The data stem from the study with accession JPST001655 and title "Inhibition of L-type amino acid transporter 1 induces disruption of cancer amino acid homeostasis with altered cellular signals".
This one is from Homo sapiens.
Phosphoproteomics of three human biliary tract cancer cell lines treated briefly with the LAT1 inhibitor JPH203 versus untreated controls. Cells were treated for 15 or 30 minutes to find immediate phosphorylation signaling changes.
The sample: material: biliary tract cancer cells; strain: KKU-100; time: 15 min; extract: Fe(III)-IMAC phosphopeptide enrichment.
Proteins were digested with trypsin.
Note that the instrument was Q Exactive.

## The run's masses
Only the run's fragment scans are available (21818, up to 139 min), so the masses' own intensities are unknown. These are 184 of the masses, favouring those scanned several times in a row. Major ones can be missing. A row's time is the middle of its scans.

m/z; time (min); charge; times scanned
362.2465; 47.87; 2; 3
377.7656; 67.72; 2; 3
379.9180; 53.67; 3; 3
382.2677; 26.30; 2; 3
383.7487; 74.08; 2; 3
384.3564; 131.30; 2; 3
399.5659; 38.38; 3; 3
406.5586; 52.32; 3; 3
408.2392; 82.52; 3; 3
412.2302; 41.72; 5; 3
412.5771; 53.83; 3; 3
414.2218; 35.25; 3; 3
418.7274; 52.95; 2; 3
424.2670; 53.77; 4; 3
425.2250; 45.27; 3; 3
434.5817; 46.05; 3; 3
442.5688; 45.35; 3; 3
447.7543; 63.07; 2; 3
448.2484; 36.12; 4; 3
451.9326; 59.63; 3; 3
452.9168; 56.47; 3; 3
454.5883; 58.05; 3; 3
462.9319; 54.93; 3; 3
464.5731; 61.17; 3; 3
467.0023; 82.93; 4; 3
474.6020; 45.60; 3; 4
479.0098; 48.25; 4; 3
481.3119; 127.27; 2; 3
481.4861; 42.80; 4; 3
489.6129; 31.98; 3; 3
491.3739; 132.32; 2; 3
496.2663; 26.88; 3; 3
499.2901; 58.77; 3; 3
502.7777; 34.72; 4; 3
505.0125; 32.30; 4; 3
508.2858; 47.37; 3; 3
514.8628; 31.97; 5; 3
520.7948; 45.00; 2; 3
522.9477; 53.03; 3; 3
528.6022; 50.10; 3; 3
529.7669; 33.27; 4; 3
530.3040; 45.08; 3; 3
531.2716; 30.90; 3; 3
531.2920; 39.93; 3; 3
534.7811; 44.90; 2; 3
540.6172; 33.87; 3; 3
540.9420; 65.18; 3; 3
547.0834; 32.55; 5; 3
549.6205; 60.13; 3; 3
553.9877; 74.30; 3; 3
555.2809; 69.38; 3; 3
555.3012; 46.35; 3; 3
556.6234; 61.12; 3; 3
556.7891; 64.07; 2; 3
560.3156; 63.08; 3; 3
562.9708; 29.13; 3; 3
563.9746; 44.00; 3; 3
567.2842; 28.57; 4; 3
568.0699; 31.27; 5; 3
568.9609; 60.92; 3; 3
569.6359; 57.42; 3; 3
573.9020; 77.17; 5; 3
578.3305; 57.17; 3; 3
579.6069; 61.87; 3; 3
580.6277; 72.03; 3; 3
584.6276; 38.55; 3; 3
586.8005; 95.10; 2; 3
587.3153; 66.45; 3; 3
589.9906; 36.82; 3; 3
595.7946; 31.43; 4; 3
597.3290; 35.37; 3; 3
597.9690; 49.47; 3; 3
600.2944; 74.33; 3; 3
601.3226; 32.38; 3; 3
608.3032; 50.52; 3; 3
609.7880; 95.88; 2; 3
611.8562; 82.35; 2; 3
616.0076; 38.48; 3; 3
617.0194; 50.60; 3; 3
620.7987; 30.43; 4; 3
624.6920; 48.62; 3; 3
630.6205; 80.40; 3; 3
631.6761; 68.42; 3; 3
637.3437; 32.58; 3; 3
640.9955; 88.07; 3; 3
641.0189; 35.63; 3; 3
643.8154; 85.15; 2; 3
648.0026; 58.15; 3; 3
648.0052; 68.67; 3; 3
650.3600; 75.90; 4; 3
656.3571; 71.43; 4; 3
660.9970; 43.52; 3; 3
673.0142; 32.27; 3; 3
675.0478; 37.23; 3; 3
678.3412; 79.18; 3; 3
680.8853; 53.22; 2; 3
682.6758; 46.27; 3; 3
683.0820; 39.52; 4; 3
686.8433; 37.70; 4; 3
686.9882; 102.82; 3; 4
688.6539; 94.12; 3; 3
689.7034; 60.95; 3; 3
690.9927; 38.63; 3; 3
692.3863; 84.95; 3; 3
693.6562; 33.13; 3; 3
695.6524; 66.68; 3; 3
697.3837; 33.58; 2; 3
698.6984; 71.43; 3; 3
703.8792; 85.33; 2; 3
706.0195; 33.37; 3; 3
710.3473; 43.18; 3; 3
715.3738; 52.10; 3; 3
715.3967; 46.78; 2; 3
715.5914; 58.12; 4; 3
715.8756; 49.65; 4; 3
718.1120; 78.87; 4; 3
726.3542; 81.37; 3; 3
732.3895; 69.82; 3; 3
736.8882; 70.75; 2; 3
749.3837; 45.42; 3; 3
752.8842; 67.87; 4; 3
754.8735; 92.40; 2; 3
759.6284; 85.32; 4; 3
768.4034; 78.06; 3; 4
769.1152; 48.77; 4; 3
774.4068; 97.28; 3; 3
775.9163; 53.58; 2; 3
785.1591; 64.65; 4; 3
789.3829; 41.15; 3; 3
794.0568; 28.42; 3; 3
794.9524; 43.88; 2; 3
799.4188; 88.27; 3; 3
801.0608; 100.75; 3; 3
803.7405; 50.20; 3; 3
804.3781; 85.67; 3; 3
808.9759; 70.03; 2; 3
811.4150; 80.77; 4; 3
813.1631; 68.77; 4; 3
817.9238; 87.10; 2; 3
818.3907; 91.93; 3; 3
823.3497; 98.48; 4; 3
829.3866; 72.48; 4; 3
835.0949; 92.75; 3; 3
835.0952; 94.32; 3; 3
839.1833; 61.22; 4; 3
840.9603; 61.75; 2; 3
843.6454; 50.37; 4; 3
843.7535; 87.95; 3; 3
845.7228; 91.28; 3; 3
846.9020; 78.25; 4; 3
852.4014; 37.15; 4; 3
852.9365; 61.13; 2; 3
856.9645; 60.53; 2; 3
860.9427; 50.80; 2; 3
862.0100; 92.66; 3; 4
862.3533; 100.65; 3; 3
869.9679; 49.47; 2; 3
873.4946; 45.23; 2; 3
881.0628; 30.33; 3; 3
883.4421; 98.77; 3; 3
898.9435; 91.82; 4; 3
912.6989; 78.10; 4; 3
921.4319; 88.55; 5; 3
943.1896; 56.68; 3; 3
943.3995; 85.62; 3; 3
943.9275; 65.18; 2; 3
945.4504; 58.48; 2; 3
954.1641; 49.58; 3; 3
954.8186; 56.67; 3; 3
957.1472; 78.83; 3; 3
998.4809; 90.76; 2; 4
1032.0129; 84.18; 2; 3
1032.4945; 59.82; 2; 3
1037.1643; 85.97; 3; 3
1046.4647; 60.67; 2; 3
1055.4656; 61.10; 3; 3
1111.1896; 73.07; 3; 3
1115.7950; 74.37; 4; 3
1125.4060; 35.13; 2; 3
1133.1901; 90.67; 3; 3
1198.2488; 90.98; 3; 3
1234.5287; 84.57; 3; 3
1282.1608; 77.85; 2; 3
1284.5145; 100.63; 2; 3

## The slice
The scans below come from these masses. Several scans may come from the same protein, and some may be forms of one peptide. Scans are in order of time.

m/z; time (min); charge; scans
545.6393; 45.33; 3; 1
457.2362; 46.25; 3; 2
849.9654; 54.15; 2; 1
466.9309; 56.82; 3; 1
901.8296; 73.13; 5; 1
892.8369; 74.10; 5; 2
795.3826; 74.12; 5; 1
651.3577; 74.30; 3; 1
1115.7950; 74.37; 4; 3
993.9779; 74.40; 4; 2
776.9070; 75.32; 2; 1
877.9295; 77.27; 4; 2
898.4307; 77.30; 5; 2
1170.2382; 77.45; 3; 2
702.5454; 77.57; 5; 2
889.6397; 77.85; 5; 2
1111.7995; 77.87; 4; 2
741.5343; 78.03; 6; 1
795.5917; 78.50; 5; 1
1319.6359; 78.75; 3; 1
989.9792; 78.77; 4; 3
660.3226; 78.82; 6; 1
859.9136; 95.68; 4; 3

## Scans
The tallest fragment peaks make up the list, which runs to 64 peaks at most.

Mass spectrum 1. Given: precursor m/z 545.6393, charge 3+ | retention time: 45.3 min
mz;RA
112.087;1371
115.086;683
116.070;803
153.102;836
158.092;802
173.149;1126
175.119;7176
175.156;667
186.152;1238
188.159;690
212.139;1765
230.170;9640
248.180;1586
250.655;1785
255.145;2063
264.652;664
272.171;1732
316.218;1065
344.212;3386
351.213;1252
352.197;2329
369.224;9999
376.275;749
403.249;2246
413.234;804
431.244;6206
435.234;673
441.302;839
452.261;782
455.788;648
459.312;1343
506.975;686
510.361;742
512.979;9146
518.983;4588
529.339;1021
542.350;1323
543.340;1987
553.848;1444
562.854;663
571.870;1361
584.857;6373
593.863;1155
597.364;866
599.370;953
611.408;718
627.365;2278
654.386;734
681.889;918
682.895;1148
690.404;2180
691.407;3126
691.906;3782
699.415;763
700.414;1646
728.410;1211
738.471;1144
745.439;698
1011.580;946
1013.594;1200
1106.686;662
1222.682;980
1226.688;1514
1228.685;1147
Candidates, best first:
1. (tmt)-NSPVTK(tmt)T(ph)PPR 99%
From: Eukaryotic translation initiation factor 4E-binding protein 1 (EIF4EBP1, Q13541)
Annotation: immonium R-NH3 = 112.09 | y1-NH3 = 158.09 | y1 = 175.12 | cleaved tag = 230.17 | y2-NH3 = 255.15 | y2 = 272.17 | a1 = 316.22 | b1 = 344.21 | y3-H2O = 351.21 | y3-NH3 = 352.20 | y3 = 369.22 | a2 = 403.25 | b2-H2O = 413.23 | b2 = 431.24 | internal TK(tmt)-H2O = 441.30 | y4-H3PO4 = 452.26 | y6-H3PO4++ = 455.79 | internal TK(tmt) = 459.31 | prec-H3PO4+++ = 512.98 | b6++ = 543.34 | y8-H3PO4++ = 553.85 | b7-H3PO4++ = 584.86 | y9-H3PO4++ = 597.36 | a4 = 599.37 | b4 = 627.37 | a5 = 700.41 | b5 = 728.41 | y8-H3PO4 = 1106.69

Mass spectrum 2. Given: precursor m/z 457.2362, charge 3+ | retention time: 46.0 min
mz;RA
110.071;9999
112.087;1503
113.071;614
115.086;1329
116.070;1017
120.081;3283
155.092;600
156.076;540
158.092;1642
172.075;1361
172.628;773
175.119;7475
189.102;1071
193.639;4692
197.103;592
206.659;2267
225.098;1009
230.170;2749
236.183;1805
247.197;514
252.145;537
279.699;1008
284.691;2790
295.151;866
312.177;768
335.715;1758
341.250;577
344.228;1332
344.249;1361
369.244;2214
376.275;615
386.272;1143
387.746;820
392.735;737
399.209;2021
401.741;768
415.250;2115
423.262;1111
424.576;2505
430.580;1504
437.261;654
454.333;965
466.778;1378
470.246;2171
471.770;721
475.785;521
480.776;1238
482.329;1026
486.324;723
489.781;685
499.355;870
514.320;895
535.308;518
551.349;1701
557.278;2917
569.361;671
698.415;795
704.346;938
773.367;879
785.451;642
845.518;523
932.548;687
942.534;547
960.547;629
Candidates, best first:
1. (tmt)-RIS(ph)FSASHR 99%
From: 6-pyruvoyl tetrahydrobiopterin synthase (PTS, Q03393)
Annotation: immonium H = 110.07 | immonium R-NH3 = 112.09 | immonium F = 120.08 | y1-NH3 = 158.09 | y1 = 175.12 | b1++ = 193.64 | internal SH-CO = 197.10 | internal SH = 225.10 | cleaved tag = 230.17 | b3-H3PO4++ = 284.69 | y2-NH3 = 295.15 | y2 = 312.18 | b1 = 386.27 | y3 = 399.21 | b5-H3PO4++ = 401.74 | prec-H3PO4+++ = 424.58 | b6-H3PO4++ = 437.26 | y4 = 470.25 | b7-H3PO4++ = 480.78 | b2-NH3 = 482.33 | b2 = 499.36 | y5 = 557.28 | y6 = 704.35 | y7-H3PO4 = 773.37 | b7-H3PO4 = 960.55

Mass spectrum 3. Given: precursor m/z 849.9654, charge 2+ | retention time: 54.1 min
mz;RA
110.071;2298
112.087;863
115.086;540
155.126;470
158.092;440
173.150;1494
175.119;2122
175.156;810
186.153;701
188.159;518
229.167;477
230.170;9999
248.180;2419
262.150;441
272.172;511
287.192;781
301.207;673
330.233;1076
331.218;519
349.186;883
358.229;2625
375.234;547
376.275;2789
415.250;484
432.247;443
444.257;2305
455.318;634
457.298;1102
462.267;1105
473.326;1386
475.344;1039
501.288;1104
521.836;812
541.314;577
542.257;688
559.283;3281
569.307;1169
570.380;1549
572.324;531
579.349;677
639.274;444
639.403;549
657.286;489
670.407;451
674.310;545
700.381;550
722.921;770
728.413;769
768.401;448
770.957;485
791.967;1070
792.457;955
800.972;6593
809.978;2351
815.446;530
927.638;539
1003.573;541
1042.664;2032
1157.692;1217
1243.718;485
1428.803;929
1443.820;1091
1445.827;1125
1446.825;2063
Candidates, best first:
1. (tmt)-QVLK(tmt)DDS(ph)LSR 98%
From: Inner nuclear membrane protein Man1 (LEMD3, Q9Y2U8)
Annotation: immonium R-NH3 = 112.09 | y1-NH3 = 158.09 | y1 = 175.12 | cleaved tag = 230.17 | y2 = 262.15 | a1 = 330.23 | b1 = 358.23 | y3 = 375.23 | y4-H3PO4 = 444.26 | b2 = 457.30 | b5++ = 521.84 | y5-H3PO4 = 559.28 | b3 = 570.38 | b6++ = 579.35 | b8-H3PO4++ = 670.41 | y6-H3PO4 = 674.31 | prec-H3PO4++ = 800.97 | b4 = 927.64 | b5 = 1042.66 | b6 = 1157.69 | y9-H3PO4 = 1243.72

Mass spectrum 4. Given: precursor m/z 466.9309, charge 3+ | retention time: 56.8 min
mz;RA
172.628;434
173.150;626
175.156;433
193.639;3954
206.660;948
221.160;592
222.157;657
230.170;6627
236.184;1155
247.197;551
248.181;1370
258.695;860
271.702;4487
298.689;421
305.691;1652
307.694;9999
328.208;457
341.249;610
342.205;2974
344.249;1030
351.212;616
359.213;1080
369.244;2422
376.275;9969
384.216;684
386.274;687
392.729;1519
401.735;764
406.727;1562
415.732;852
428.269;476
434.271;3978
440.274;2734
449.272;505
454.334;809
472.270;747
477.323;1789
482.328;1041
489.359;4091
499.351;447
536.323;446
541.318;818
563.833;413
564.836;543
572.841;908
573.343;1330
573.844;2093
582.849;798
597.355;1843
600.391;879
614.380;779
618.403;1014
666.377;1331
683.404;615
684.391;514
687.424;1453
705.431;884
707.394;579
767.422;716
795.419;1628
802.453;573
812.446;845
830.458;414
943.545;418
Candidates, best first:
1. (tmt)-RLDS(ph)ELK(tmt) 99%
From: Golgin subfamily A member 3 (GOLGA3, Q08378) (or a close relative)
Annotation: b1++ = 193.64 | cleaved tag = 230.17 | b3-H2O++ = 298.69 | b3++ = 307.69 | b4-H3PO4++ = 342.21 | y1 = 376.28 | b1 = 386.27 | b5-H3PO4++ = 406.73 | prec-H3PO4+++ = 434.27 | b2-NH3 = 482.33 | y2 = 489.36 | b2 = 499.35 | b3-NH3 = 597.36 | y3-H2O = 600.39 | b3 = 614.38 | y3 = 618.40 | b4-H3PO4 = 683.40 | y4-H3PO4 = 687.42 | y5-H3PO4 = 802.45 | b5-H3PO4 = 812.45

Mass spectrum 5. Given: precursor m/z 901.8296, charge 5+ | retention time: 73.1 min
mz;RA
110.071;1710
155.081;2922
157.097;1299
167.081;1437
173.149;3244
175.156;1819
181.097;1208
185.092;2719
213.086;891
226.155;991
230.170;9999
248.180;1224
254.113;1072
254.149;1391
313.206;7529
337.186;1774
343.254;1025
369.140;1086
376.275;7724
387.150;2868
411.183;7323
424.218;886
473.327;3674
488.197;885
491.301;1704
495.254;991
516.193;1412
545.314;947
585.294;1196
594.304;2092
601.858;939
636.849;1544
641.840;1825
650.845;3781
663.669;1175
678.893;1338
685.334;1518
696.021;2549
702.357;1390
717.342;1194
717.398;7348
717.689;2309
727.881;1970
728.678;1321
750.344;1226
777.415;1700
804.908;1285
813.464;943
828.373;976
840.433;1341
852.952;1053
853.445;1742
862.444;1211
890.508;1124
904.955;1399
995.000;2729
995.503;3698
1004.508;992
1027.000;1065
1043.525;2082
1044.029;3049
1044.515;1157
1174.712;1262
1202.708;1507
Candidates, best first:
1. (tmt)-T(ph)PPRDLPTIPGVTSPSSDEPPM(ox)EASQSHLRNS(ph)PEDK(tmt) via the M+1 peak 70%
2. (tmt)-T(ph)PPRDLPTIPGVTSPSSDEPPM(ox)EASQS(ph)HLRNSPEDK(tmt) via the M+1 peak 10%
3. (tmt)-T(ph)PPRDLPTIPGVTSPSSDEPPM(ox)EAS(ph)QSHLRNSPEDK(tmt) via the M+1 peak 10%
These differ only in where the modification sits.
From: Eukaryotic translation initiation factor 4E-binding protein 1 (EIF4EBP1, Q13541)
Annotation for the first candidate: immonium H = 110.07 | cleaved tag = 230.17 | internal PGV = 254.15 | y1 = 376.28 | internal PSSD = 387.15 | b1 = 411.18 | y2 = 491.30 | b6++ = 495.25 | internal PSSDE = 516.19 | b8-H3PO4++ = 545.31 | b8-H2O++ = 585.29 | b8++ = 594.30 | b9-H3PO4++ = 601.86 | b9-H2O++ = 641.84 | b9++ = 650.85 | b11-H3PO4++ = 678.89 | y4 = 717.40 | b11++ = 727.88 | b12++ = 777.42 | y13-H3PO4++ = 840.43 | b14-H2O++ = 862.44 | y14-H3PO4++ = 904.96 | y16-H3PO4++ = 1027.00 | b9-H3PO4 = 1202.71

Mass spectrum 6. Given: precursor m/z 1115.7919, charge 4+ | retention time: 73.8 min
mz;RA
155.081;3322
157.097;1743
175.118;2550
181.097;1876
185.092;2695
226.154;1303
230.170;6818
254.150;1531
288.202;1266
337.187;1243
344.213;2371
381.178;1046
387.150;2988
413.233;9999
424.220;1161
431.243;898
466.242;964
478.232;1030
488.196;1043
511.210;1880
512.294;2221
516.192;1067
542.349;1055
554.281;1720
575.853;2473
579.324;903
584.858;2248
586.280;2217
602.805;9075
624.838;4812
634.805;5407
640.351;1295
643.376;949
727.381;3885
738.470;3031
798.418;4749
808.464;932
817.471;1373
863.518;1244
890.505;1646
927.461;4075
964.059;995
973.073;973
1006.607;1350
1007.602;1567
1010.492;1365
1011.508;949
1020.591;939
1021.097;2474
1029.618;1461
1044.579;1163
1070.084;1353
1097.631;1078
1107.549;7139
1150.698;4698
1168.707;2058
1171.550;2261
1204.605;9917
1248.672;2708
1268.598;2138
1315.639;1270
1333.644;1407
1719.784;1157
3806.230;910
Candidates, best first:
1. (tmt)-NS(ph)PVTK(tmt)TPPRDLPTIPGVTS(ph)PSSDEPPM(ox)EASQSHLR 30%
2. (tmt)-NS(ph)PVTK(tmt)TPPRDLPTIPGVTSPSS(ph)DEPPM(ox)EASQSHLR 20%
3. (tmt)-NS(ph)PVTK(tmt)TPPRDLPTIPGVTSPS(ph)SDEPPM(ox)EASQSHLR 15%
4. (tmt)-NS(ph)PVTK(tmt)TPPRDLPTIPGVT(ph)SPSSDEPPM(ox)EASQSHLR 15%
These differ only in where the modification sits.
From: Eukaryotic translation initiation factor 4E-binding protein 1 (EIF4EBP1, Q13541)
Annotation for the first candidate: internal PG = 155.08 | internal GV = 157.10 | y1 = 175.12 | internal PS = 185.09 | cleaved tag = 230.17 | internal PGV = 254.15 | y2 = 288.20 | b1 = 344.21 | internal PSSD = 387.15 | b2-H3PO4 = 413.23 | internal PPRD = 466.24 | b2 = 511.21 | y4 = 512.29 | internal PSSDE = 516.19 | y10-CH4SO++ = 554.28 | internal PPRDL = 579.32 | b7-H3PO4++ = 584.86 | y10++ = 586.28 | y11-CH4SO++ = 602.81 | b7-H2O++ = 624.84 | y11++ = 634.81 | y5 = 640.35 | y6 = 727.38 | y7 = 798.42 | b11-H3PO4++ = 817.47 | y8 = 927.46 | b14-H3PO4++ = 973.07 | y9-CH4SO = 1010.49 | b15-NH3++ = 1070.08 | y10-CH4SO = 1107.55 | b7-H3PO4 = 1168.71 | y10 = 1171.55 | y11-CH4SO = 1204.61 | b7-H2O = 1248.67 | y11 = 1268.60 | y12-CH4SO = 1333.64 | y16-CH4SO = 1719.78

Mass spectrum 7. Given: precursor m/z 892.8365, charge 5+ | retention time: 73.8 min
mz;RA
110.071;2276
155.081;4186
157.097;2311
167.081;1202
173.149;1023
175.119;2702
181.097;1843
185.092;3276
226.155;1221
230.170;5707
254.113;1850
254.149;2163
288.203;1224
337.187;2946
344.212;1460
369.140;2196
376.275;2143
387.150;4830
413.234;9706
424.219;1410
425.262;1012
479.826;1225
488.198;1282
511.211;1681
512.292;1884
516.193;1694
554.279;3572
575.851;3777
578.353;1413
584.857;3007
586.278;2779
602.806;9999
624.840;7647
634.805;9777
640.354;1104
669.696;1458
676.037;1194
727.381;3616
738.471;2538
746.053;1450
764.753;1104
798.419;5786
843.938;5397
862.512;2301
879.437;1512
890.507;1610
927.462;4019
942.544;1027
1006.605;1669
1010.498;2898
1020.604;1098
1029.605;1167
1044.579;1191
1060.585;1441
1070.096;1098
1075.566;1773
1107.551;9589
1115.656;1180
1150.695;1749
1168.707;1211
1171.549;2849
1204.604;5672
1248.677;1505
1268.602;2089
Candidates, best first:
1. (tmt)-NS(ph)PVTK(tmt)TPPRDLPTIPGVTS(ph)PSSDEPPM(ox)EASQSHLR 35%
2. (tmt)-NS(ph)PVTK(tmt)TPPRDLPTIPGVTSPSS(ph)DEPPM(ox)EASQSHLR 15%
3. (tmt)-NS(ph)PVTK(tmt)TPPRDLPTIPGVTSPS(ph)SDEPPM(ox)EASQSHLR 15%
4. (tmt)-NS(ph)PVTK(tmt)TPPRDLPTIPGVT(ph)SPSSDEPPM(ox)EASQSHLR 10%
These differ only in where the modification sits.
From: Eukaryotic translation initiation factor 4E-binding protein 1 (EIF4EBP1, Q13541), if the peptide is right
Annotation for the first candidate: immonium H = 110.07 | y1 = 175.12 | cleaved tag = 230.17 | internal PGV = 254.15 | y2 = 288.20 | b1 = 344.21 | internal PSSD = 387.15 | b2-H3PO4 = 413.23 | y3 = 425.26 | b2 = 511.21 | y4 = 512.29 | internal PSSDE = 516.19 | y10-CH4SO++ = 554.28 | b7-H3PO4++ = 584.86 | y10++ = 586.28 | y11-CH4SO++ = 602.81 | b7-H2O++ = 624.84 | y11++ = 634.81 | y5 = 640.35 | y6 = 727.38 | y7 = 798.42 | y8 = 927.46 | y9-CH4SO = 1010.50 | b15-H3PO4++ = 1029.61 | y10-CH4SO = 1107.55 | b7-H3PO4 = 1168.71 | y10 = 1171.55 | y11-CH4SO = 1204.60 | b7-H2O = 1248.68 | y11 = 1268.60

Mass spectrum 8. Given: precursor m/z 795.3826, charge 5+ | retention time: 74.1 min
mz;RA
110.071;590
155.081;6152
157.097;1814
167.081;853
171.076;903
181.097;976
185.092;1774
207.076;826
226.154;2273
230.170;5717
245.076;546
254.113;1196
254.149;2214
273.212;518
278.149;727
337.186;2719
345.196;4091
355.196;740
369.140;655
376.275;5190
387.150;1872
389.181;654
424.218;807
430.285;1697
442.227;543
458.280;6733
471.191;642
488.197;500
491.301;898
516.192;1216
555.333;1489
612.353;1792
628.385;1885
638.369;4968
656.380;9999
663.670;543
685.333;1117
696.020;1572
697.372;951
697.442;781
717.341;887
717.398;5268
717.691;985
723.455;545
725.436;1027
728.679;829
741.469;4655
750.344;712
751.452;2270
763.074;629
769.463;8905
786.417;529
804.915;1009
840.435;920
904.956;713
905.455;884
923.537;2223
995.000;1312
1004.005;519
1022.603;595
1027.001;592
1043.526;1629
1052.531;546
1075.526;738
Candidates, best first:
1. (tmt)-DLPTIPGVTSPSSDEPPM(ox)EASQSHLRNS(ph)PEDK(tmt) 90%
2. (tmt)-DLPTIPGVTSPSSDEPPM(ox)EASQS(ph)HLRNSPEDK(tmt) 10%
These differ only in where the modification sits.
From: Eukaryotic translation initiation factor 4E-binding protein 1 (EIF4EBP1, Q13541)
Annotation for the first candidate: immonium H = 110.07 | internal PG = 155.08 | internal GV = 157.10 | internal SP-H2O = 167.08 | internal SP = 185.09 | cleaved tag = 230.17 | internal DE = 245.08 | internal PGV = 254.15 | b1 = 345.20 | internal PGVT = 355.20 | y1 = 376.28 | internal PSSD = 387.15 | a2 = 430.29 | internal PGVTS = 442.23 | b2 = 458.28 | internal EPPM(ox) = 471.19 | y2 = 491.30 | internal PSSDE = 516.19 | b3 = 555.33 | a4 = 628.39 | b4-H2O = 638.37 | b4 = 656.38 | y10-H3PO4++ = 697.37 | y4 = 717.40 | a5 = 741.47 | b5-H2O = 751.45 | b5 = 769.46 | y5-H3PO4 = 786.42 | y12-H3PO4++ = 804.92 | y13-H3PO4++ = 840.44 | y14-H3PO4++ = 904.96 | y14-H3PO4++ iso1 = 905.46 | b7 = 923.54 | b8 = 1022.60 | y16-H3PO4++ = 1027.00 | y17-H3PO4++ = 1075.53

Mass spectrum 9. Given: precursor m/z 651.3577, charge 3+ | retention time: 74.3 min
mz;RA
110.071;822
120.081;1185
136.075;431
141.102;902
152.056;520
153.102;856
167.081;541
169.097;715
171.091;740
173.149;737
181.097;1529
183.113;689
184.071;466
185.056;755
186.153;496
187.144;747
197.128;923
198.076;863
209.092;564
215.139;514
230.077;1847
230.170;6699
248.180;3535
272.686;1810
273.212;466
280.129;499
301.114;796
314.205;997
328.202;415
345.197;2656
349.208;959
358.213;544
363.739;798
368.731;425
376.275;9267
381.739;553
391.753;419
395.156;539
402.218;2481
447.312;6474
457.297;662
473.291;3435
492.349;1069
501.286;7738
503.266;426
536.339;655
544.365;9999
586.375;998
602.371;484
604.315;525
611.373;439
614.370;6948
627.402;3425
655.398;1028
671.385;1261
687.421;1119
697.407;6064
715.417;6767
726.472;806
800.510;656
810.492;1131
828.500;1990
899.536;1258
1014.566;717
Candidates, best first: no reliable match

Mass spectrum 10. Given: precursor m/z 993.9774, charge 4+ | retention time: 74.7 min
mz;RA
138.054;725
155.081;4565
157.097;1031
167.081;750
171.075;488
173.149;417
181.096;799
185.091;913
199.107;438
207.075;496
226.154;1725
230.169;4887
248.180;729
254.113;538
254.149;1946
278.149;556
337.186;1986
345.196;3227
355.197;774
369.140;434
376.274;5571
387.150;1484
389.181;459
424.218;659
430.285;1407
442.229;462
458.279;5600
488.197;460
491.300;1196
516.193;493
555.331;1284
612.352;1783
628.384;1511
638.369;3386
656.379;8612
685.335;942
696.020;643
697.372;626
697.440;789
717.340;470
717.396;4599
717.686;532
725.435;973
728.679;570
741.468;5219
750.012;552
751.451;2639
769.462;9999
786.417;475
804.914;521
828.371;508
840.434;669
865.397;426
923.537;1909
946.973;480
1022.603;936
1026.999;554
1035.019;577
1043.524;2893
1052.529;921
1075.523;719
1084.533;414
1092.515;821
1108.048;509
The same neutral mass as scan 8, at another charge. Recurring here: scan 8's b3, b4, b5, b7, b8, y1, y2 and y4.
Candidates, best first:
1. (tmt)-DLPTIPGVTSPSSDEPPM(ox)EASQSHLRNS(ph)PEDK(tmt) 90%
2. (tmt)-DLPTIPGVTSPSSDEPPM(ox)EASQS(ph)HLRNSPEDK(tmt) 10%
These differ only in where the modification sits.
From: Eukaryotic translation initiation factor 4E-binding protein 1 (EIF4EBP1, Q13541)
Annotation for the first candidate: internal PG = 155.08 | internal GV = 157.10 | internal SP-H2O = 167.08 | internal PT-H2O = 181.10 | internal SP = 185.09 | internal PT = 199.11 | cleaved tag = 230.17 | internal PGV = 254.15 | b1 = 345.20 | internal PGVT = 355.20 | y1 = 376.27 | internal PSSD = 387.15 | a2 = 430.29 | internal PGVTS = 442.23 | b2 = 458.28 | y2 = 491.30 | internal PSSDE = 516.19 | b3 = 555.33 | a4 = 628.38 | b4-H2O = 638.37 | b4 = 656.38 | y10-H3PO4++ = 697.37 | y4 = 717.40 | a5 = 741.47 | y17+++ = 750.01 | b5-H2O = 751.45 | b5 = 769.46 | y5-H3PO4 = 786.42 | y12-H3PO4++ = 804.91 | y13-H3PO4++ = 840.43 | b7 = 923.54 | b8 = 1022.60 | y16-H3PO4++ = 1027.00 | y17-H3PO4++ = 1075.52

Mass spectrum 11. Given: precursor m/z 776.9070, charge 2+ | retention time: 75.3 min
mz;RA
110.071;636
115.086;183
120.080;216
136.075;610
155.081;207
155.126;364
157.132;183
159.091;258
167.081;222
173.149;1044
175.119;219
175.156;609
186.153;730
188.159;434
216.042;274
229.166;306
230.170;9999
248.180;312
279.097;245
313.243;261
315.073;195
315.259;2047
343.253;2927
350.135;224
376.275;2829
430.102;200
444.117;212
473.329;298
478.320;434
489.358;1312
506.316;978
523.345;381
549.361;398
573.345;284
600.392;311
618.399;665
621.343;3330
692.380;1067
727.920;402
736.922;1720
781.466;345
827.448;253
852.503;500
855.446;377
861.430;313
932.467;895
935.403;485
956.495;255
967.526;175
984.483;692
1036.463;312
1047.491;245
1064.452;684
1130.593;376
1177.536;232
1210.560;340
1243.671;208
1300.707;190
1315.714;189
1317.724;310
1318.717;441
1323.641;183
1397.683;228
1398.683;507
Candidates, best first:
1. (tmt)-LYDAY(ph)ELK(tmt) 99%
From: Annexin A5 (ANXA5, P08758)
Annotation: immonium Y = 136.08 | immonium Y(ph) = 216.04 | cleaved tag = 230.17 | internal YD = 279.10 | internal AY(ph) = 315.07 | a1 = 315.26 | b1 = 343.25 | internal YDA = 350.14 | y1 = 376.28 | internal DAY(ph) = 430.10 | internal AY(ph)E = 444.12 | a2 = 478.32 | y2 = 489.36 | b2 = 506.32 | y3-H2O = 600.39 | y3 = 618.40 | b3 = 621.34 | b4 = 692.38 | prec-H3PO4++ = 727.92 | y4 = 861.43 | y5 = 932.47 | b5 = 935.40 | a6 = 1036.46 | y6 = 1047.49 | b6 = 1064.45 | b7 = 1177.54 | y7 = 1210.56

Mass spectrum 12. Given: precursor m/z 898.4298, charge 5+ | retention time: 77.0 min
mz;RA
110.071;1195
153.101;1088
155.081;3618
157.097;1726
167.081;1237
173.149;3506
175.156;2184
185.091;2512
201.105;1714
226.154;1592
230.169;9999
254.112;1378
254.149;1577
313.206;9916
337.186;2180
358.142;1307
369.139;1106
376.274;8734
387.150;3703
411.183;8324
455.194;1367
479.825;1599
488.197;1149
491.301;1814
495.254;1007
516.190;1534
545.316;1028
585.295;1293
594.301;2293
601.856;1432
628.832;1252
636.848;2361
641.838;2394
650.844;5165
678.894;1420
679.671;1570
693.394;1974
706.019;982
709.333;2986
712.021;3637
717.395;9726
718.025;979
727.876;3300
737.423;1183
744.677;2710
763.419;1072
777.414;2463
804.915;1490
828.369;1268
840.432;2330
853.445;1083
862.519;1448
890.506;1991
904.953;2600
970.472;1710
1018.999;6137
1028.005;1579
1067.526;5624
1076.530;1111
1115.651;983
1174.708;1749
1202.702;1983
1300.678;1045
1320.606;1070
Against scan 10, the neutral mass is about 515.23 Da heavier. Shared peaks include that scan's y1, y2 and y4.
Candidates, best first:
1. (tmt)-T(ph)PPRDLPTIPGVTSPSSDEPPMEASQSHLRNS(ph)PEDK(tmt) 75%
2. (tmt)-T(ph)PPRDLPTIPGVTSPSSDEPPMEASQS(ph)HLRNSPEDK(tmt) 10%
3. (tmt)-T(ph)PPRDLPTIPGVTSPSSDEPPMEAS(ph)QSHLRNSPEDK(tmt) 5%
These differ only in where the modification sits.
From: Eukaryotic translation initiation factor 4E-binding protein 1 (EIF4EBP1, Q13541)
Annotation for the first candidate: immonium H = 110.07 | internal PG = 155.08 | internal GV = 157.10 | internal SP-H2O = 167.08 | internal SP = 185.09 | cleaved tag = 230.17 | internal PGV = 254.15 | internal PME = 358.14 | y1 = 376.27 | internal PSSD = 387.15 | b1 = 411.18 | internal EPPM = 455.19 | y2 = 491.30 | b6++ = 495.25 | internal PSSDE = 516.19 | b8-H3PO4++ = 545.32 | b8-H2O++ = 585.30 | b8++ = 594.30 | b9-H3PO4++ = 601.86 | b9-H2O++ = 641.84 | b9++ = 650.84 | b11-H3PO4++ = 678.89 | y4 = 717.40 | b11++ = 727.88 | y17+++ = 744.68 | b12++ = 777.41 | y12-H3PO4++ = 804.92 | y13-H3PO4++ = 840.43 | y14-H3PO4++ = 904.95 | y15-H3PO4++ = 970.47 | y16-H3PO4++ = 1019.00 | y17-H3PO4++ = 1067.53 | b9-H3PO4 = 1202.70 | b9 = 1300.68

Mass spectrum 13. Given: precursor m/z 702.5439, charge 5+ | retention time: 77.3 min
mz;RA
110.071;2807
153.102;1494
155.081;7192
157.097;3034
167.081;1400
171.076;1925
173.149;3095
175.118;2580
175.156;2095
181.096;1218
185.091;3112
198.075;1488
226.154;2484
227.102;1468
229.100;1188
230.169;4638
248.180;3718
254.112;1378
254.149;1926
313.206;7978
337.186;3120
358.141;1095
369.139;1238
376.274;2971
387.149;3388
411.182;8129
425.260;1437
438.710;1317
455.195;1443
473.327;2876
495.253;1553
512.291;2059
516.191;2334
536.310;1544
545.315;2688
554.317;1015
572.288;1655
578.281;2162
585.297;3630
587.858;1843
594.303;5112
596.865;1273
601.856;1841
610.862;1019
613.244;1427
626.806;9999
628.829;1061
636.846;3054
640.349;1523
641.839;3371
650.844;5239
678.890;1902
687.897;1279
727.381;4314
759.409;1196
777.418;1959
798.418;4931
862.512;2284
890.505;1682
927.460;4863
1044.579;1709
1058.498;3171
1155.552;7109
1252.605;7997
Candidates, best first:
1. (tmt)-T(ph)PPRDLPTIPGVTSPSSDEPPMEASQSHLR 99%
From: Eukaryotic translation initiation factor 4E-binding protein 1 (EIF4EBP1, Q13541)
Annotation: immonium H = 110.07 | internal PG = 155.08 | internal GV = 157.10 | internal SP-H2O = 167.08 | y1 = 175.12 | internal SP = 185.09 | internal EP = 227.10 | internal PM = 229.10 | cleaved tag = 230.17 | internal PGV = 254.15 | internal PME = 358.14 | internal PSSD = 387.15 | b1 = 411.18 | y3 = 425.26 | b5++ = 438.71 | internal EPPM = 455.20 | b6++ = 495.25 | y4 = 512.29 | internal PSSDE = 516.19 | b8-H3PO4++ = 545.32 | y10++ = 578.28 | b8-H2O++ = 585.30 | b8++ = 594.30 | b9-H3PO4++ = 601.86 | internal PSSDEP = 613.24 | y11++ = 626.81 | y5 = 640.35 | b9-H2O++ = 641.84 | b9++ = 650.84 | b11-H3PO4++ = 678.89 | y6 = 727.38 | b12++ = 777.42 | y7 = 798.42 | y8 = 927.46 | y9 = 1058.50 | y10 = 1155.55 | y11 = 1252.61

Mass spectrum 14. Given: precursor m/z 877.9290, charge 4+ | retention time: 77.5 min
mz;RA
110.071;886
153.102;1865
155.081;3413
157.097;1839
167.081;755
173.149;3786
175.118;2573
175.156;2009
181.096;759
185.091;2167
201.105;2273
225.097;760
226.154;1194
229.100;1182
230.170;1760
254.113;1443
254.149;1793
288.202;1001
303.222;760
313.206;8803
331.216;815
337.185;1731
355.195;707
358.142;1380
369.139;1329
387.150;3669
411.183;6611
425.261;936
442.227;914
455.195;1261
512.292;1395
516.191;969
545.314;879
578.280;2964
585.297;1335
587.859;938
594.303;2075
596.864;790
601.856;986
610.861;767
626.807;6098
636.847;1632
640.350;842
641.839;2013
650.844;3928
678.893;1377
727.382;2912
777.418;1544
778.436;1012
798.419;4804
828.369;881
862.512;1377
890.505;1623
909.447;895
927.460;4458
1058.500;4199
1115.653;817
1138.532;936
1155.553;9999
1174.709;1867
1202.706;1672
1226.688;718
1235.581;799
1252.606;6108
The same neutral mass as scan 13, in a different charge state and at about the same time. The peaks in common include scan 13's y6, y7, y8, y9, y10, y10++, y11 and y11++.
Candidates, best first:
1. (tmt)-T(ph)PPRDLPTIPGVTSPSSDEPPMEASQSHLR 98%
From: Eukaryotic translation initiation factor 4E-binding protein 1 (EIF4EBP1, Q13541)
Annotation: immonium H = 110.07 | internal PG = 155.08 | internal GV = 157.10 | internal SP-H2O = 167.08 | y1 = 175.12 | internal SP = 185.09 | internal PM-CO = 201.11 | internal SH = 225.10 | internal PM = 229.10 | cleaved tag = 230.17 | internal PGV = 254.15 | y2 = 288.20 | internal PGVT = 355.20 | internal PME = 358.14 | internal PSSD = 387.15 | b1 = 411.18 | y3 = 425.26 | internal PGVTS = 442.23 | internal EPPM = 455.20 | y4 = 512.29 | internal PSSDE = 516.19 | b8-H3PO4++ = 545.31 | y10++ = 578.28 | b8-H2O++ = 585.30 | b8++ = 594.30 | b9-H3PO4++ = 601.86 | y11++ = 626.81 | y5 = 640.35 | b9-H2O++ = 641.84 | b9++ = 650.84 | b11-H3PO4++ = 678.89 | y6 = 727.38 | b12++ = 777.42 | b5-H3PO4 = 778.44 | y7 = 798.42 | y8-H2O = 909.45 | y8 = 927.46 | y9 = 1058.50 | y10-NH3 = 1138.53 | y10 = 1155.55 | b9-H3PO4 = 1202.71 | y11-NH3 = 1235.58 | y11 = 1252.61

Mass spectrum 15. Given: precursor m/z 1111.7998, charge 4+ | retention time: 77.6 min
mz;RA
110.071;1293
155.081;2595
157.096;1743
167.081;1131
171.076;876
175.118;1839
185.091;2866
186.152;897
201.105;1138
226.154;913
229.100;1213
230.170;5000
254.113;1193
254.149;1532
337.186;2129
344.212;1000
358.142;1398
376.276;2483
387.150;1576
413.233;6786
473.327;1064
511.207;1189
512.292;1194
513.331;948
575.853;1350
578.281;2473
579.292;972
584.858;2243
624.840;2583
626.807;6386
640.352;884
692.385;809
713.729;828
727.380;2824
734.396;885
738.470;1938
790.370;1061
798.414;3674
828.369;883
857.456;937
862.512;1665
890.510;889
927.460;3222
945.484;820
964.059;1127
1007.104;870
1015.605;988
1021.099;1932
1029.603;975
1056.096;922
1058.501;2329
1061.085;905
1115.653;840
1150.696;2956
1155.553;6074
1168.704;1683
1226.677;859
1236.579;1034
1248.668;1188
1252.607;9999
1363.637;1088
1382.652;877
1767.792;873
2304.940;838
Candidates, best first:
1. (tmt)-NS(ph)PVTK(tmt)TPPRDLPTIPGVTS(ph)PSSDEPPMEASQSHLR 35%
2. (tmt)-NS(ph)PVTK(tmt)T(ph)PPRDLPTIPGVTSPSSDEPPMEASQSHLR 30%
3. (tmt)-NS(ph)PVT(ph)K(tmt)TPPRDLPTIPGVTSPSSDEPPMEASQSHLR 15%
4. (tmt)-NS(ph)PVTK(tmt)TPPRDLPTIPGVT(ph)SPSSDEPPMEASQSHLR 5%
These differ only in where the modification sits.
From: Eukaryotic translation initiation factor 4E-binding protein 1 (EIF4EBP1, Q13541)
Annotation for the first candidate: immonium H = 110.07 | internal PG = 155.08 | internal GV = 157.10 | internal PS-H2O = 167.08 | y1 = 175.12 | internal PS = 185.09 | internal PM-CO = 201.11 | internal PM = 229.10 | cleaved tag = 230.17 | internal PGV = 254.15 | b1 = 344.21 | internal PME = 358.14 | internal PSSD = 387.15 | b2-H3PO4 = 413.23 | b2 = 511.21 | y4 = 512.29 | y10++ = 578.28 | b7-H3PO4++ = 584.86 | b7-H2O++ = 624.84 | y11++ = 626.81 | y5 = 640.35 | y6 = 727.38 | b5-H2O = 790.37 | y7 = 798.41 | b11-H2O++ = 857.46 | y8 = 927.46 | b15-H3PO4++ = 1029.60 | y9 = 1058.50 | y10 = 1155.55 | b7-H3PO4 = 1168.70 | b7-H2O = 1248.67 | y11 = 1252.61 | y12-H2O = 1363.64 | y16 = 1767.79

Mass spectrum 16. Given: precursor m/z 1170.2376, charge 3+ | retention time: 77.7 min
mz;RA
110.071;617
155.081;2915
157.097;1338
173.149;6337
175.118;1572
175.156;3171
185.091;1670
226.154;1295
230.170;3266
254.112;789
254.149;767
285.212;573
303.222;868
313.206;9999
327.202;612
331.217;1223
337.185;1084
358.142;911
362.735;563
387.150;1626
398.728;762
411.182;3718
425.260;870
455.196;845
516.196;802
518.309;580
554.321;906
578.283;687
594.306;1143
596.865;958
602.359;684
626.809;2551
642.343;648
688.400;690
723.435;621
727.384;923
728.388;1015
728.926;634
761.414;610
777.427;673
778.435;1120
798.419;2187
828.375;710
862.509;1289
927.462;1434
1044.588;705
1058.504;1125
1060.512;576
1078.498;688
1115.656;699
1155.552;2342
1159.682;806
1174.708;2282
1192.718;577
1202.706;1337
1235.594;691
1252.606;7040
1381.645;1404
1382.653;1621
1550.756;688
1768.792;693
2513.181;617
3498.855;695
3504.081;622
The same neutral mass as scan 14, at another charge and at about the same time. Shared peaks include scan 14's y6, y7, y8, y9, y10, y10++, y11 and y11++.
Candidates, best first:
1. (tmt)-T(ph)PPRDLPTIPGVTSPSSDEPPMEASQSHLR 70%
2. (tmt)-TPPRDLPT(ph)IPGVTSPSSDEPPMEASQSHLR 10%
These differ only in where the modification sits.
From: Eukaryotic translation initiation factor 4E-binding protein 1 (EIF4EBP1, Q13541), if the peptide is right
Annotation for the first candidate: immonium H = 110.07 | y1 = 175.12 | cleaved tag = 230.17 | internal PGV = 254.15 | internal PME = 358.14 | internal PSSD = 387.15 | b1 = 411.18 | y3 = 425.26 | internal EPPM = 455.20 | internal PSSDE = 516.20 | y10++ = 578.28 | b8++ = 594.31 | y11++ = 626.81 | y6 = 727.38 | b12++ = 777.43 | b5-H3PO4 = 778.44 | y7 = 798.42 | y8 = 927.46 | y9 = 1058.50 | y10 = 1155.55 | b9-H3PO4 = 1202.71 | y11-NH3 = 1235.59 | y11 = 1252.61 | y12 = 1381.65 | b24-H2O++ = 1382.65

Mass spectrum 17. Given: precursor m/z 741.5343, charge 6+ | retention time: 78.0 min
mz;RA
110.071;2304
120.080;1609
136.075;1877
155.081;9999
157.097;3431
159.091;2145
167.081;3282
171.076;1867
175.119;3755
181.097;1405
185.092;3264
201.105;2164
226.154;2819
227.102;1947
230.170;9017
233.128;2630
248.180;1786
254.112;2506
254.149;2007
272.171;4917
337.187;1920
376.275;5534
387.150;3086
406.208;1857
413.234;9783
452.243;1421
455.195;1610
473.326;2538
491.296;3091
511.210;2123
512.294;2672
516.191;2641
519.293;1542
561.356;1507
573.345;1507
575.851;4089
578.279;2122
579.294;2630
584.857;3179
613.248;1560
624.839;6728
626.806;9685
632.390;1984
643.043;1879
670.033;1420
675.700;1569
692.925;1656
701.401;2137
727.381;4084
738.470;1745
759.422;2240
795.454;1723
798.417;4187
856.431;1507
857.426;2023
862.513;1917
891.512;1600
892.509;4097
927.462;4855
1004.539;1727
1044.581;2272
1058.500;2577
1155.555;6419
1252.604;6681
Candidates, best first:
1. (tmt)-NS(ph)PVTK(tmt)T(ph)PPRDLPTIPGVTSPSSDEPPMEASQSHLR 50%
2. (tmt)-NS(ph)PVTK(tmt)TPPRDLPTIPGVTS(ph)PSSDEPPMEASQSHLR 10%
3. (tmt)-NS(ph)PVT(ph)K(tmt)TPPRDLPTIPGVTSPSSDEPPMEASQSHLR 10%
4. (tmt)-NS(ph)PVTK(tmt)TPPRDLPT(ph)IPGVTSPSSDEPPMEASQSHLR 5%
These differ only in where the modification sits.
From: Eukaryotic translation initiation factor 4E-binding protein 1 (EIF4EBP1, Q13541), if the peptide is right
Annotation for the first candidate: immonium H = 110.07 | y1 = 175.12 | cleaved tag = 230.17 | internal PGV = 254.15 | internal PSSD = 387.15 | b2-H3PO4 = 413.23 | internal EPPM = 455.20 | b2 = 511.21 | y4 = 512.29 | internal PSSDE = 516.19 | y10++ = 578.28 | internal PSSDEP = 613.25 | b7-H3PO4++ = 624.84 | y11++ = 626.81 | y6 = 727.38 | y7 = 798.42 | y8 = 927.46 | y9 = 1058.50 | y10 = 1155.56 | y11 = 1252.60

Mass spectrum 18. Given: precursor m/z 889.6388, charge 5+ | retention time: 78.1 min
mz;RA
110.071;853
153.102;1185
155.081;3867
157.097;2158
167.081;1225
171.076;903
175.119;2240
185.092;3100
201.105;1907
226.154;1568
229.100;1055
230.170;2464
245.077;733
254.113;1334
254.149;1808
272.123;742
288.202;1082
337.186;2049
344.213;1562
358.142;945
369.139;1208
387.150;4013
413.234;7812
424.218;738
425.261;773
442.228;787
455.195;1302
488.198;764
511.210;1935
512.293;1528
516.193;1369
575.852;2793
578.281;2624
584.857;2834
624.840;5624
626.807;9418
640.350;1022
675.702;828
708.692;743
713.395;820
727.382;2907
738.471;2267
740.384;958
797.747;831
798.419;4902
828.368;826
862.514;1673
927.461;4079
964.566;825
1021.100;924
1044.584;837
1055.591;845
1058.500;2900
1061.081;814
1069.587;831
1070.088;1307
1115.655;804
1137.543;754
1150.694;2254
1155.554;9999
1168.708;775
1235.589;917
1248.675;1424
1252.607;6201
Candidates, best first:
1. (tmt)-NS(ph)PVTK(tmt)T(ph)PPRDLPTIPGVTSPSSDEPPMEASQSHLR 35%
2. (tmt)-NS(ph)PVTK(tmt)TPPRDLPT(ph)IPGVTSPSSDEPPMEASQSHLR 20%
3. (tmt)-NS(ph)PVTK(tmt)TPPRDLPTIPGVTS(ph)PSSDEPPMEASQSHLR 10%
4. (tmt)-NS(ph)PVTK(tmt)TPPRDLPTIPGVTSPSS(ph)DEPPMEASQSHLR 5%
These differ only in where the modification sits.
From: Eukaryotic translation initiation factor 4E-binding protein 1 (EIF4EBP1, Q13541), if the peptide is right
Annotation for the first candidate: immonium H = 110.07 | internal PG = 155.08 | internal GV = 157.10 | internal SP-H2O = 167.08 | y1 = 175.12 | internal SP = 185.09 | internal PM-CO = 201.11 | internal PM = 229.10 | cleaved tag = 230.17 | internal DE = 245.08 | internal SPS-H2O = 254.11 | internal PGV = 254.15 | internal SPS = 272.12 | y2 = 288.20 | b1 = 344.21 | internal PME = 358.14 | internal PSSD = 387.15 | b2-H3PO4 = 413.23 | y3 = 425.26 | internal PGVTS = 442.23 | internal EPPM = 455.20 | b2 = 511.21 | y4 = 512.29 | internal PSSDE = 516.19 | y10++ = 578.28 | b7-H3PO4++ = 624.84 | y11++ = 626.81 | y5 = 640.35 | y6 = 727.38 | y7 = 798.42 | y8 = 927.46 | y9 = 1058.50 | b15-H3PO4++ = 1069.59 | b15-H3PO4++ iso1 = 1070.09 | y10-H2O = 1137.54 | y10 = 1155.55 | y11-NH3 = 1235.59 | b7-H3PO4 = 1248.68 | y11 = 1252.61

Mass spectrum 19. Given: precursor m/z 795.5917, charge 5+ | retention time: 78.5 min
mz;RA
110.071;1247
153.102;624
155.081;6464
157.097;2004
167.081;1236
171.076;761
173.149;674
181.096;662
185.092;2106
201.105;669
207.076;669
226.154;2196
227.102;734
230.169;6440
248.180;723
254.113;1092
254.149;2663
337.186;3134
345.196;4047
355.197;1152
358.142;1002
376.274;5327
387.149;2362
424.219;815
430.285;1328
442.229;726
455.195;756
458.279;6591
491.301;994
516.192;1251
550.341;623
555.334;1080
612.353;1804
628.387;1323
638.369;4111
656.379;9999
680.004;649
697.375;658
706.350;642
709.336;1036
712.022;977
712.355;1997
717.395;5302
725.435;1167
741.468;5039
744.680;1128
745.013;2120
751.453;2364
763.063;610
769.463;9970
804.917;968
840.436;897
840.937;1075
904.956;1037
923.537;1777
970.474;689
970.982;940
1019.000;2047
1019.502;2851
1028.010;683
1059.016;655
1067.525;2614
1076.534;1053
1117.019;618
Candidates, best first:
1. (tmt)-DLPTIPGVTSPSSDEPPM(ox)EASQSHLRNS(ph)PEDK(tmt) via the M+1 peak 70%
2. (tmt)-DLPTIPGVTSPSSDEPPM(ox)EASQS(ph)HLRNSPEDK(tmt) via the M+1 peak 15%
These differ only in where the modification sits.
From: Eukaryotic translation initiation factor 4E-binding protein 1 (EIF4EBP1, Q13541)
Annotation for the first candidate: immonium H = 110.07 | internal PG = 155.08 | internal GV = 157.10 | internal SP-H2O = 167.08 | internal SP = 185.09 | internal EP = 227.10 | cleaved tag = 230.17 | internal PGV = 254.15 | b1 = 345.20 | internal PGVT = 355.20 | y1 = 376.27 | internal PSSD = 387.15 | a2 = 430.29 | internal PGVTS = 442.23 | b2 = 458.28 | y2 = 491.30 | internal PSSDE = 516.19 | b3 = 555.33 | a4 = 628.39 | b4-H2O = 638.37 | b4 = 656.38 | y10-H3PO4++ = 697.38 | y4 = 717.40 | a5 = 741.47 | b5-H2O = 751.45 | b5 = 769.46 | y12-H3PO4++ = 804.92 | y13-H3PO4++ = 840.44 | y13-H3PO4++ iso1 = 840.94 | y14-H3PO4++ = 904.96 | b7 = 923.54

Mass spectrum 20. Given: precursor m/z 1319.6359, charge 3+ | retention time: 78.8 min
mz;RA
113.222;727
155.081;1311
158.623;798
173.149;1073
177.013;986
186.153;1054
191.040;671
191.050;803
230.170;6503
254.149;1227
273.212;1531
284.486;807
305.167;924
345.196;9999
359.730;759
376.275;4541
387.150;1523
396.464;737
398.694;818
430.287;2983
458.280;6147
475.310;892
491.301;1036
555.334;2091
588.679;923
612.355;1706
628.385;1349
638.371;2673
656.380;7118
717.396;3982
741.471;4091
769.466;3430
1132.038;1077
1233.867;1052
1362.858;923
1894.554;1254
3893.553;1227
Relative to scan 8, the neutral mass is about 15.99 Da lighter. The peaks in common include scan 8's b1, b2, b3, b4, b5, y1, y2 and y4.
Candidates, best first:
1. (tmt)-DLPTIPGVTSPSSDEPPMEASQSHLRNS(ph)PEDK(tmt) 55%
2. (tmt)-DLPTIPGVTSPSSDEPPMEASQS(ph)HLRNSPEDK(tmt) 10%
3. (tmt)-DLPTIPGVTSPSSDEPPMEAS(ph)QSHLRNSPEDK(tmt) 10%
4. (tmt)-DLPTIPGVTS(ph)PSSDEPPMEASQSHLRNSPEDK(tmt) 5%
These differ only in where the modification sits.
From: Eukaryotic translation initiation factor 4E-binding protein 1 (EIF4EBP1, Q13541), if the peptide is right
Annotation for the first candidate: internal PG = 155.08 | cleaved tag = 230.17 | internal PGV = 254.15 | b1 = 345.20 | y1 = 376.28 | internal PSSD = 387.15 | a2 = 430.29 | b2 = 458.28 | y2 = 491.30 | b3 = 555.33 | a4 = 628.39 | b4-H2O = 638.37 | b4 = 656.38 | y4 = 717.40 | a5 = 741.47 | b5 = 769.47

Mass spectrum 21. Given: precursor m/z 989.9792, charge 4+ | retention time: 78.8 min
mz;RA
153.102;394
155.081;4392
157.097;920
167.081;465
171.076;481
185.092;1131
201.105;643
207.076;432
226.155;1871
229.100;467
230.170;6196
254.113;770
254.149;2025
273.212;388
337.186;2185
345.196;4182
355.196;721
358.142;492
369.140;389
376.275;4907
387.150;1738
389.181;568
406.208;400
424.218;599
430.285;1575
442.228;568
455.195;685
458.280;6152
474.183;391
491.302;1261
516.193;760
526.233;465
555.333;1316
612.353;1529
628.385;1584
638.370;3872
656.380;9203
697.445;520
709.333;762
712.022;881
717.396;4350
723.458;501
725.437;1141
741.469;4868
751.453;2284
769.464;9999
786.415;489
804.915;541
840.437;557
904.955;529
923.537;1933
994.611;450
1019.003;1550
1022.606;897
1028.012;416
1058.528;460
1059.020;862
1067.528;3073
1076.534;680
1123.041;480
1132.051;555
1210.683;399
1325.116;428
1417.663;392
Compared with scan 8, the neutral mass is about 15.99 Da lighter. The peaks in common include that scan's b3, b4, b5, b7, b8, y1, y2 and y4.
Candidates, best first:
1. (tmt)-DLPTIPGVTSPSSDEPPMEASQSHLRNS(ph)PEDK(tmt) 85%
2. (tmt)-DLPTIPGVTSPSSDEPPMEASQS(ph)HLRNSPEDK(tmt) 5%
3. (tmt)-DLPTIPGVTSPSSDEPPMEAS(ph)QSHLRNSPEDK(tmt) 5%
These differ only in where the modification sits.
From: Eukaryotic translation initiation factor 4E-binding protein 1 (EIF4EBP1, Q13541)
Annotation for the first candidate: internal PG = 155.08 | internal GV = 157.10 | internal SP-H2O = 167.08 | internal SP = 185.09 | internal PM-CO = 201.11 | internal PM = 229.10 | cleaved tag = 230.17 | internal PGV = 254.15 | b1 = 345.20 | internal PGVT = 355.20 | internal PME = 358.14 | y1 = 376.28 | internal PSSD = 387.15 | a2 = 430.29 | internal PGVTS = 442.23 | internal EPPM = 455.20 | b2 = 458.28 | y2 = 491.30 | internal PSSDE = 516.19 | internal PPMEA = 526.23 | b3 = 555.33 | a4 = 628.39 | b4-H2O = 638.37 | b4 = 656.38 | y4 = 717.40 | a5 = 741.47 | b5-H2O = 751.45 | b5 = 769.46 | y5-H3PO4 = 786.42 | y12-H3PO4++ = 804.92 | y13-H3PO4++ = 840.44 | y14-H3PO4++ = 904.96 | b7 = 923.54 | a8 = 994.61 | y16-H3PO4++ = 1019.00 | b8 = 1022.61 | y17-H3PO4++ = 1067.53 | y18-H3PO4++ = 1132.05 | b10 = 1210.68 | y22-H3PO4++ = 1325.12

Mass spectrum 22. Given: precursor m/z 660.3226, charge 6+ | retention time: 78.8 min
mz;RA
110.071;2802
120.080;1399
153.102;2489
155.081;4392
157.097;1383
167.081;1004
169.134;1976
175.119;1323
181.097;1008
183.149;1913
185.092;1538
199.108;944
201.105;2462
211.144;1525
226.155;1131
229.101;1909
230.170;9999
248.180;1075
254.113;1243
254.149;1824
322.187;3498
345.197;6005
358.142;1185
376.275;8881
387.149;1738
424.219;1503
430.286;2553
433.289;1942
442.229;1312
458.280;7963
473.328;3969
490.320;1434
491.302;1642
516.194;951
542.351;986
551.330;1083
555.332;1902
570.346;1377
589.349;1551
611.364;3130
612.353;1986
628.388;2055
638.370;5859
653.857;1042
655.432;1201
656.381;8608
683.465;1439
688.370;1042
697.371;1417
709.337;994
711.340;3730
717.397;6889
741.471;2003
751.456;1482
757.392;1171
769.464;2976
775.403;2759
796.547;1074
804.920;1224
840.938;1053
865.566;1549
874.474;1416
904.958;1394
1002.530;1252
The same neutral mass as scan 21, in a different charge state and at about the same time. Shared peaks include that scan's b1, b2, b3, b4, b5, y1, y2 and y4.
Candidates, best first:
1. (tmt)-DLPTIPGVTSPSSDEPPMEASQSHLRNS(ph)PEDK(tmt) 90%
From: Eukaryotic translation initiation factor 4E-binding protein 1 (EIF4EBP1, Q13541)
Annotation: immonium H = 110.07 | internal PG = 155.08 | internal GV = 157.10 | internal SP-H2O = 167.08 | internal PT-H2O = 181.10 | internal LP-CO = 183.15 | internal SP = 185.09 | internal PT = 199.11 | internal PM-CO = 201.11 | internal LP = 211.14 | internal PM = 229.10 | cleaved tag = 230.17 | internal PGV = 254.15 | b1 = 345.20 | internal PME = 358.14 | y1 = 376.28 | internal PSSD = 387.15 | a2 = 430.29 | internal PGVTS = 442.23 | b2 = 458.28 | y2 = 491.30 | internal PSSDE = 516.19 | b3 = 555.33 | a4 = 628.39 | b4-H2O = 638.37 | y9-H3PO4++ = 653.86 | b4 = 656.38 | y10-H3PO4++ = 697.37 | y4 = 717.40 | a5 = 741.47 | b5-H2O = 751.46 | b5 = 769.46 | y12-H3PO4++ = 804.92 | y14-H3PO4++ = 904.96

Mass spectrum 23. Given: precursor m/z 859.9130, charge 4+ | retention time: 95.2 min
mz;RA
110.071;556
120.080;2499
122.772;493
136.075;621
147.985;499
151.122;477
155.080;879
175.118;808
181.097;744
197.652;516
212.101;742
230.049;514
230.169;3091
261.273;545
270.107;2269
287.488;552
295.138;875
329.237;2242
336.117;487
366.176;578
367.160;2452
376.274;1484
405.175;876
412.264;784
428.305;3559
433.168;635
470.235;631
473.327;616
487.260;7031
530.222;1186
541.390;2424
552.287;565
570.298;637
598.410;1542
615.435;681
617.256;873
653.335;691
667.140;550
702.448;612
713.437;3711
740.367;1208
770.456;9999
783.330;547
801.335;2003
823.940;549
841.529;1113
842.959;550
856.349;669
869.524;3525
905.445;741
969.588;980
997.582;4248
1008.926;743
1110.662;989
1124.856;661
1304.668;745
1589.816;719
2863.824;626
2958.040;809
Candidates, best first:
1. (tmt)-VVLGDGVQLPPGDYSTT(ph)PGGTLFSTT(ph)PGGTR 40%
2. (tmt)-VVLGDGVQLPPGDYSTTPGGT(ph)LFSTT(ph)PGGTR 15%
3. (tmt)-VVLGDGVQLPPGDY(ph)STTPGGTLFSTT(ph)PGGTR 10%
4. (tmt)-VVLGDGVQLPPGDYS(ph)TTPGGTLFSTT(ph)PGGTR 10%
These differ only in where the modification sits.
From: Eukaryotic translation initiation factor 4E-binding protein 1 (EIF4EBP1, Q13541), if the peptide is right
Annotation for the first candidate: immonium F = 120.08 | immonium Y = 136.08 | internal PG = 155.08 | y1 = 175.12 | internal PGG = 212.10 | cleaved tag = 230.17 | internal PGD = 270.11 | b1 = 329.24 | internal GDY = 336.12 | internal PPGD = 367.16 | b2 = 428.31 | internal PGDY = 433.17 | y5-NH3 = 470.24 | y5 = 487.26 | internal PPGDY = 530.22 | b3 = 541.39 | y6-H3PO4 = 570.30 | b4 = 598.41 | internal PPGDYS = 617.26 | b5 = 713.44 | b6 = 770.46 | a7 = 841.53 | y8 = 856.35 | b7 = 869.52 | y9-H3PO4 = 905.45 | a8 = 969.59 | b8 = 997.58 | b9 = 1110.66

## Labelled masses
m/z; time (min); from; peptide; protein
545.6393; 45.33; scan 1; (tmt)-NSPVTK(tmt)T(ph)PPR; EIF4EBP1
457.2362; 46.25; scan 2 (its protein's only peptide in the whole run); (tmt)-RIS(ph)FSASHR; PTS (rests on one peptide)
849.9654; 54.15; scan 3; (tmt)-QVLK(tmt)DDS(ph)LSR; LEMD3
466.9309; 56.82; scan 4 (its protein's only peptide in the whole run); (tmt)-RLDS(ph)ELK(tmt); GOLGA3 (or a close relative) (rests on one peptide)
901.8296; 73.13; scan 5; (tmt)-T(ph)PPRDLPTIPGVTSPSSDEPPM(ox)EASQSHLRNS(ph)PEDK(tmt) via the M+1 peak (site uncertain); EIF4EBP1
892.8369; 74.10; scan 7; (tmt)-NS(ph)PVTK(tmt)TPPRDLPTIPGVTS(ph)PSSDEPPM(ox)EASQSHLR (only a guess); EIF4EBP1, if the peptide is right
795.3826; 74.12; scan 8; (tmt)-DLPTIPGVTSPSSDEPPM(ox)EASQSHLRNS(ph)PEDK(tmt) (site uncertain); EIF4EBP1
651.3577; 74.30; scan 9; no label; -
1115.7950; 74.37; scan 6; (tmt)-NS(ph)PVTK(tmt)TPPRDLPTIPGVTS(ph)PSSDEPPM(ox)EASQSHLR (site uncertain); EIF4EBP1
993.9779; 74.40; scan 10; (tmt)-DLPTIPGVTSPSSDEPPM(ox)EASQSHLRNS(ph)PEDK(tmt) (site uncertain); EIF4EBP1
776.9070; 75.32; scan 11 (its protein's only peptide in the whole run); (tmt)-LYDAY(ph)ELK(tmt); ANXA5 (rests on one peptide)
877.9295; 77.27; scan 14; (tmt)-T(ph)PPRDLPTIPGVTSPSSDEPPMEASQSHLR; EIF4EBP1
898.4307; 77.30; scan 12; (tmt)-T(ph)PPRDLPTIPGVTSPSSDEPPMEASQSHLRNS(ph)PEDK(tmt) (site uncertain); EIF4EBP1
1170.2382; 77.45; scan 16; (tmt)-T(ph)PPRDLPTIPGVTSPSSDEPPMEASQSHLR (uncertain); EIF4EBP1, if the peptide is right
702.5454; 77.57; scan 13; (tmt)-T(ph)PPRDLPTIPGVTSPSSDEPPMEASQSHLR; EIF4EBP1
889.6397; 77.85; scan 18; (tmt)-NS(ph)PVTK(tmt)T(ph)PPRDLPTIPGVTSPSSDEPPMEASQSHLR (only a guess); EIF4EBP1, if the peptide is right
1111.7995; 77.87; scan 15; (tmt)-NS(ph)PVTK(tmt)TPPRDLPTIPGVTS(ph)PSSDEPPMEASQSHLR (site uncertain); EIF4EBP1
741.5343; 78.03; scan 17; (tmt)-NS(ph)PVTK(tmt)T(ph)PPRDLPTIPGVTSPSSDEPPMEASQSHLR (only a guess); EIF4EBP1, if the peptide is right
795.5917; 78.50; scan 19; (tmt)-DLPTIPGVTSPSSDEPPM(ox)EASQSHLRNS(ph)PEDK(tmt) via the M+1 peak (site uncertain); EIF4EBP1
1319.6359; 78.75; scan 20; (tmt)-DLPTIPGVTSPSSDEPPMEASQSHLRNS(ph)PEDK(tmt) (uncertain); EIF4EBP1, if the peptide is right
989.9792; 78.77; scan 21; (tmt)-DLPTIPGVTSPSSDEPPMEASQSHLRNS(ph)PEDK(tmt) (site uncertain); EIF4EBP1
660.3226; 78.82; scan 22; (tmt)-DLPTIPGVTSPSSDEPPMEASQSHLRNS(ph)PEDK(tmt); EIF4EBP1
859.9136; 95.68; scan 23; (tmt)-VVLGDGVQLPPGDYSTT(ph)PGGTLFSTT(ph)PGGTR (only a guess); EIF4EBP1, if the peptide is right

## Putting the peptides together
- Scans 1, 5, 6, 8, 10, 12, 13, 14, 15, 19, 21 and 22: 5 peptides of Eukaryotic translation initiation factor 4E-binding protein 1 (EIF4EBP1, Q13541). These scans cover residues 64-105 of its 118 residues. Scans 7, 16, 17, 18, 20 and 23 may belong here too.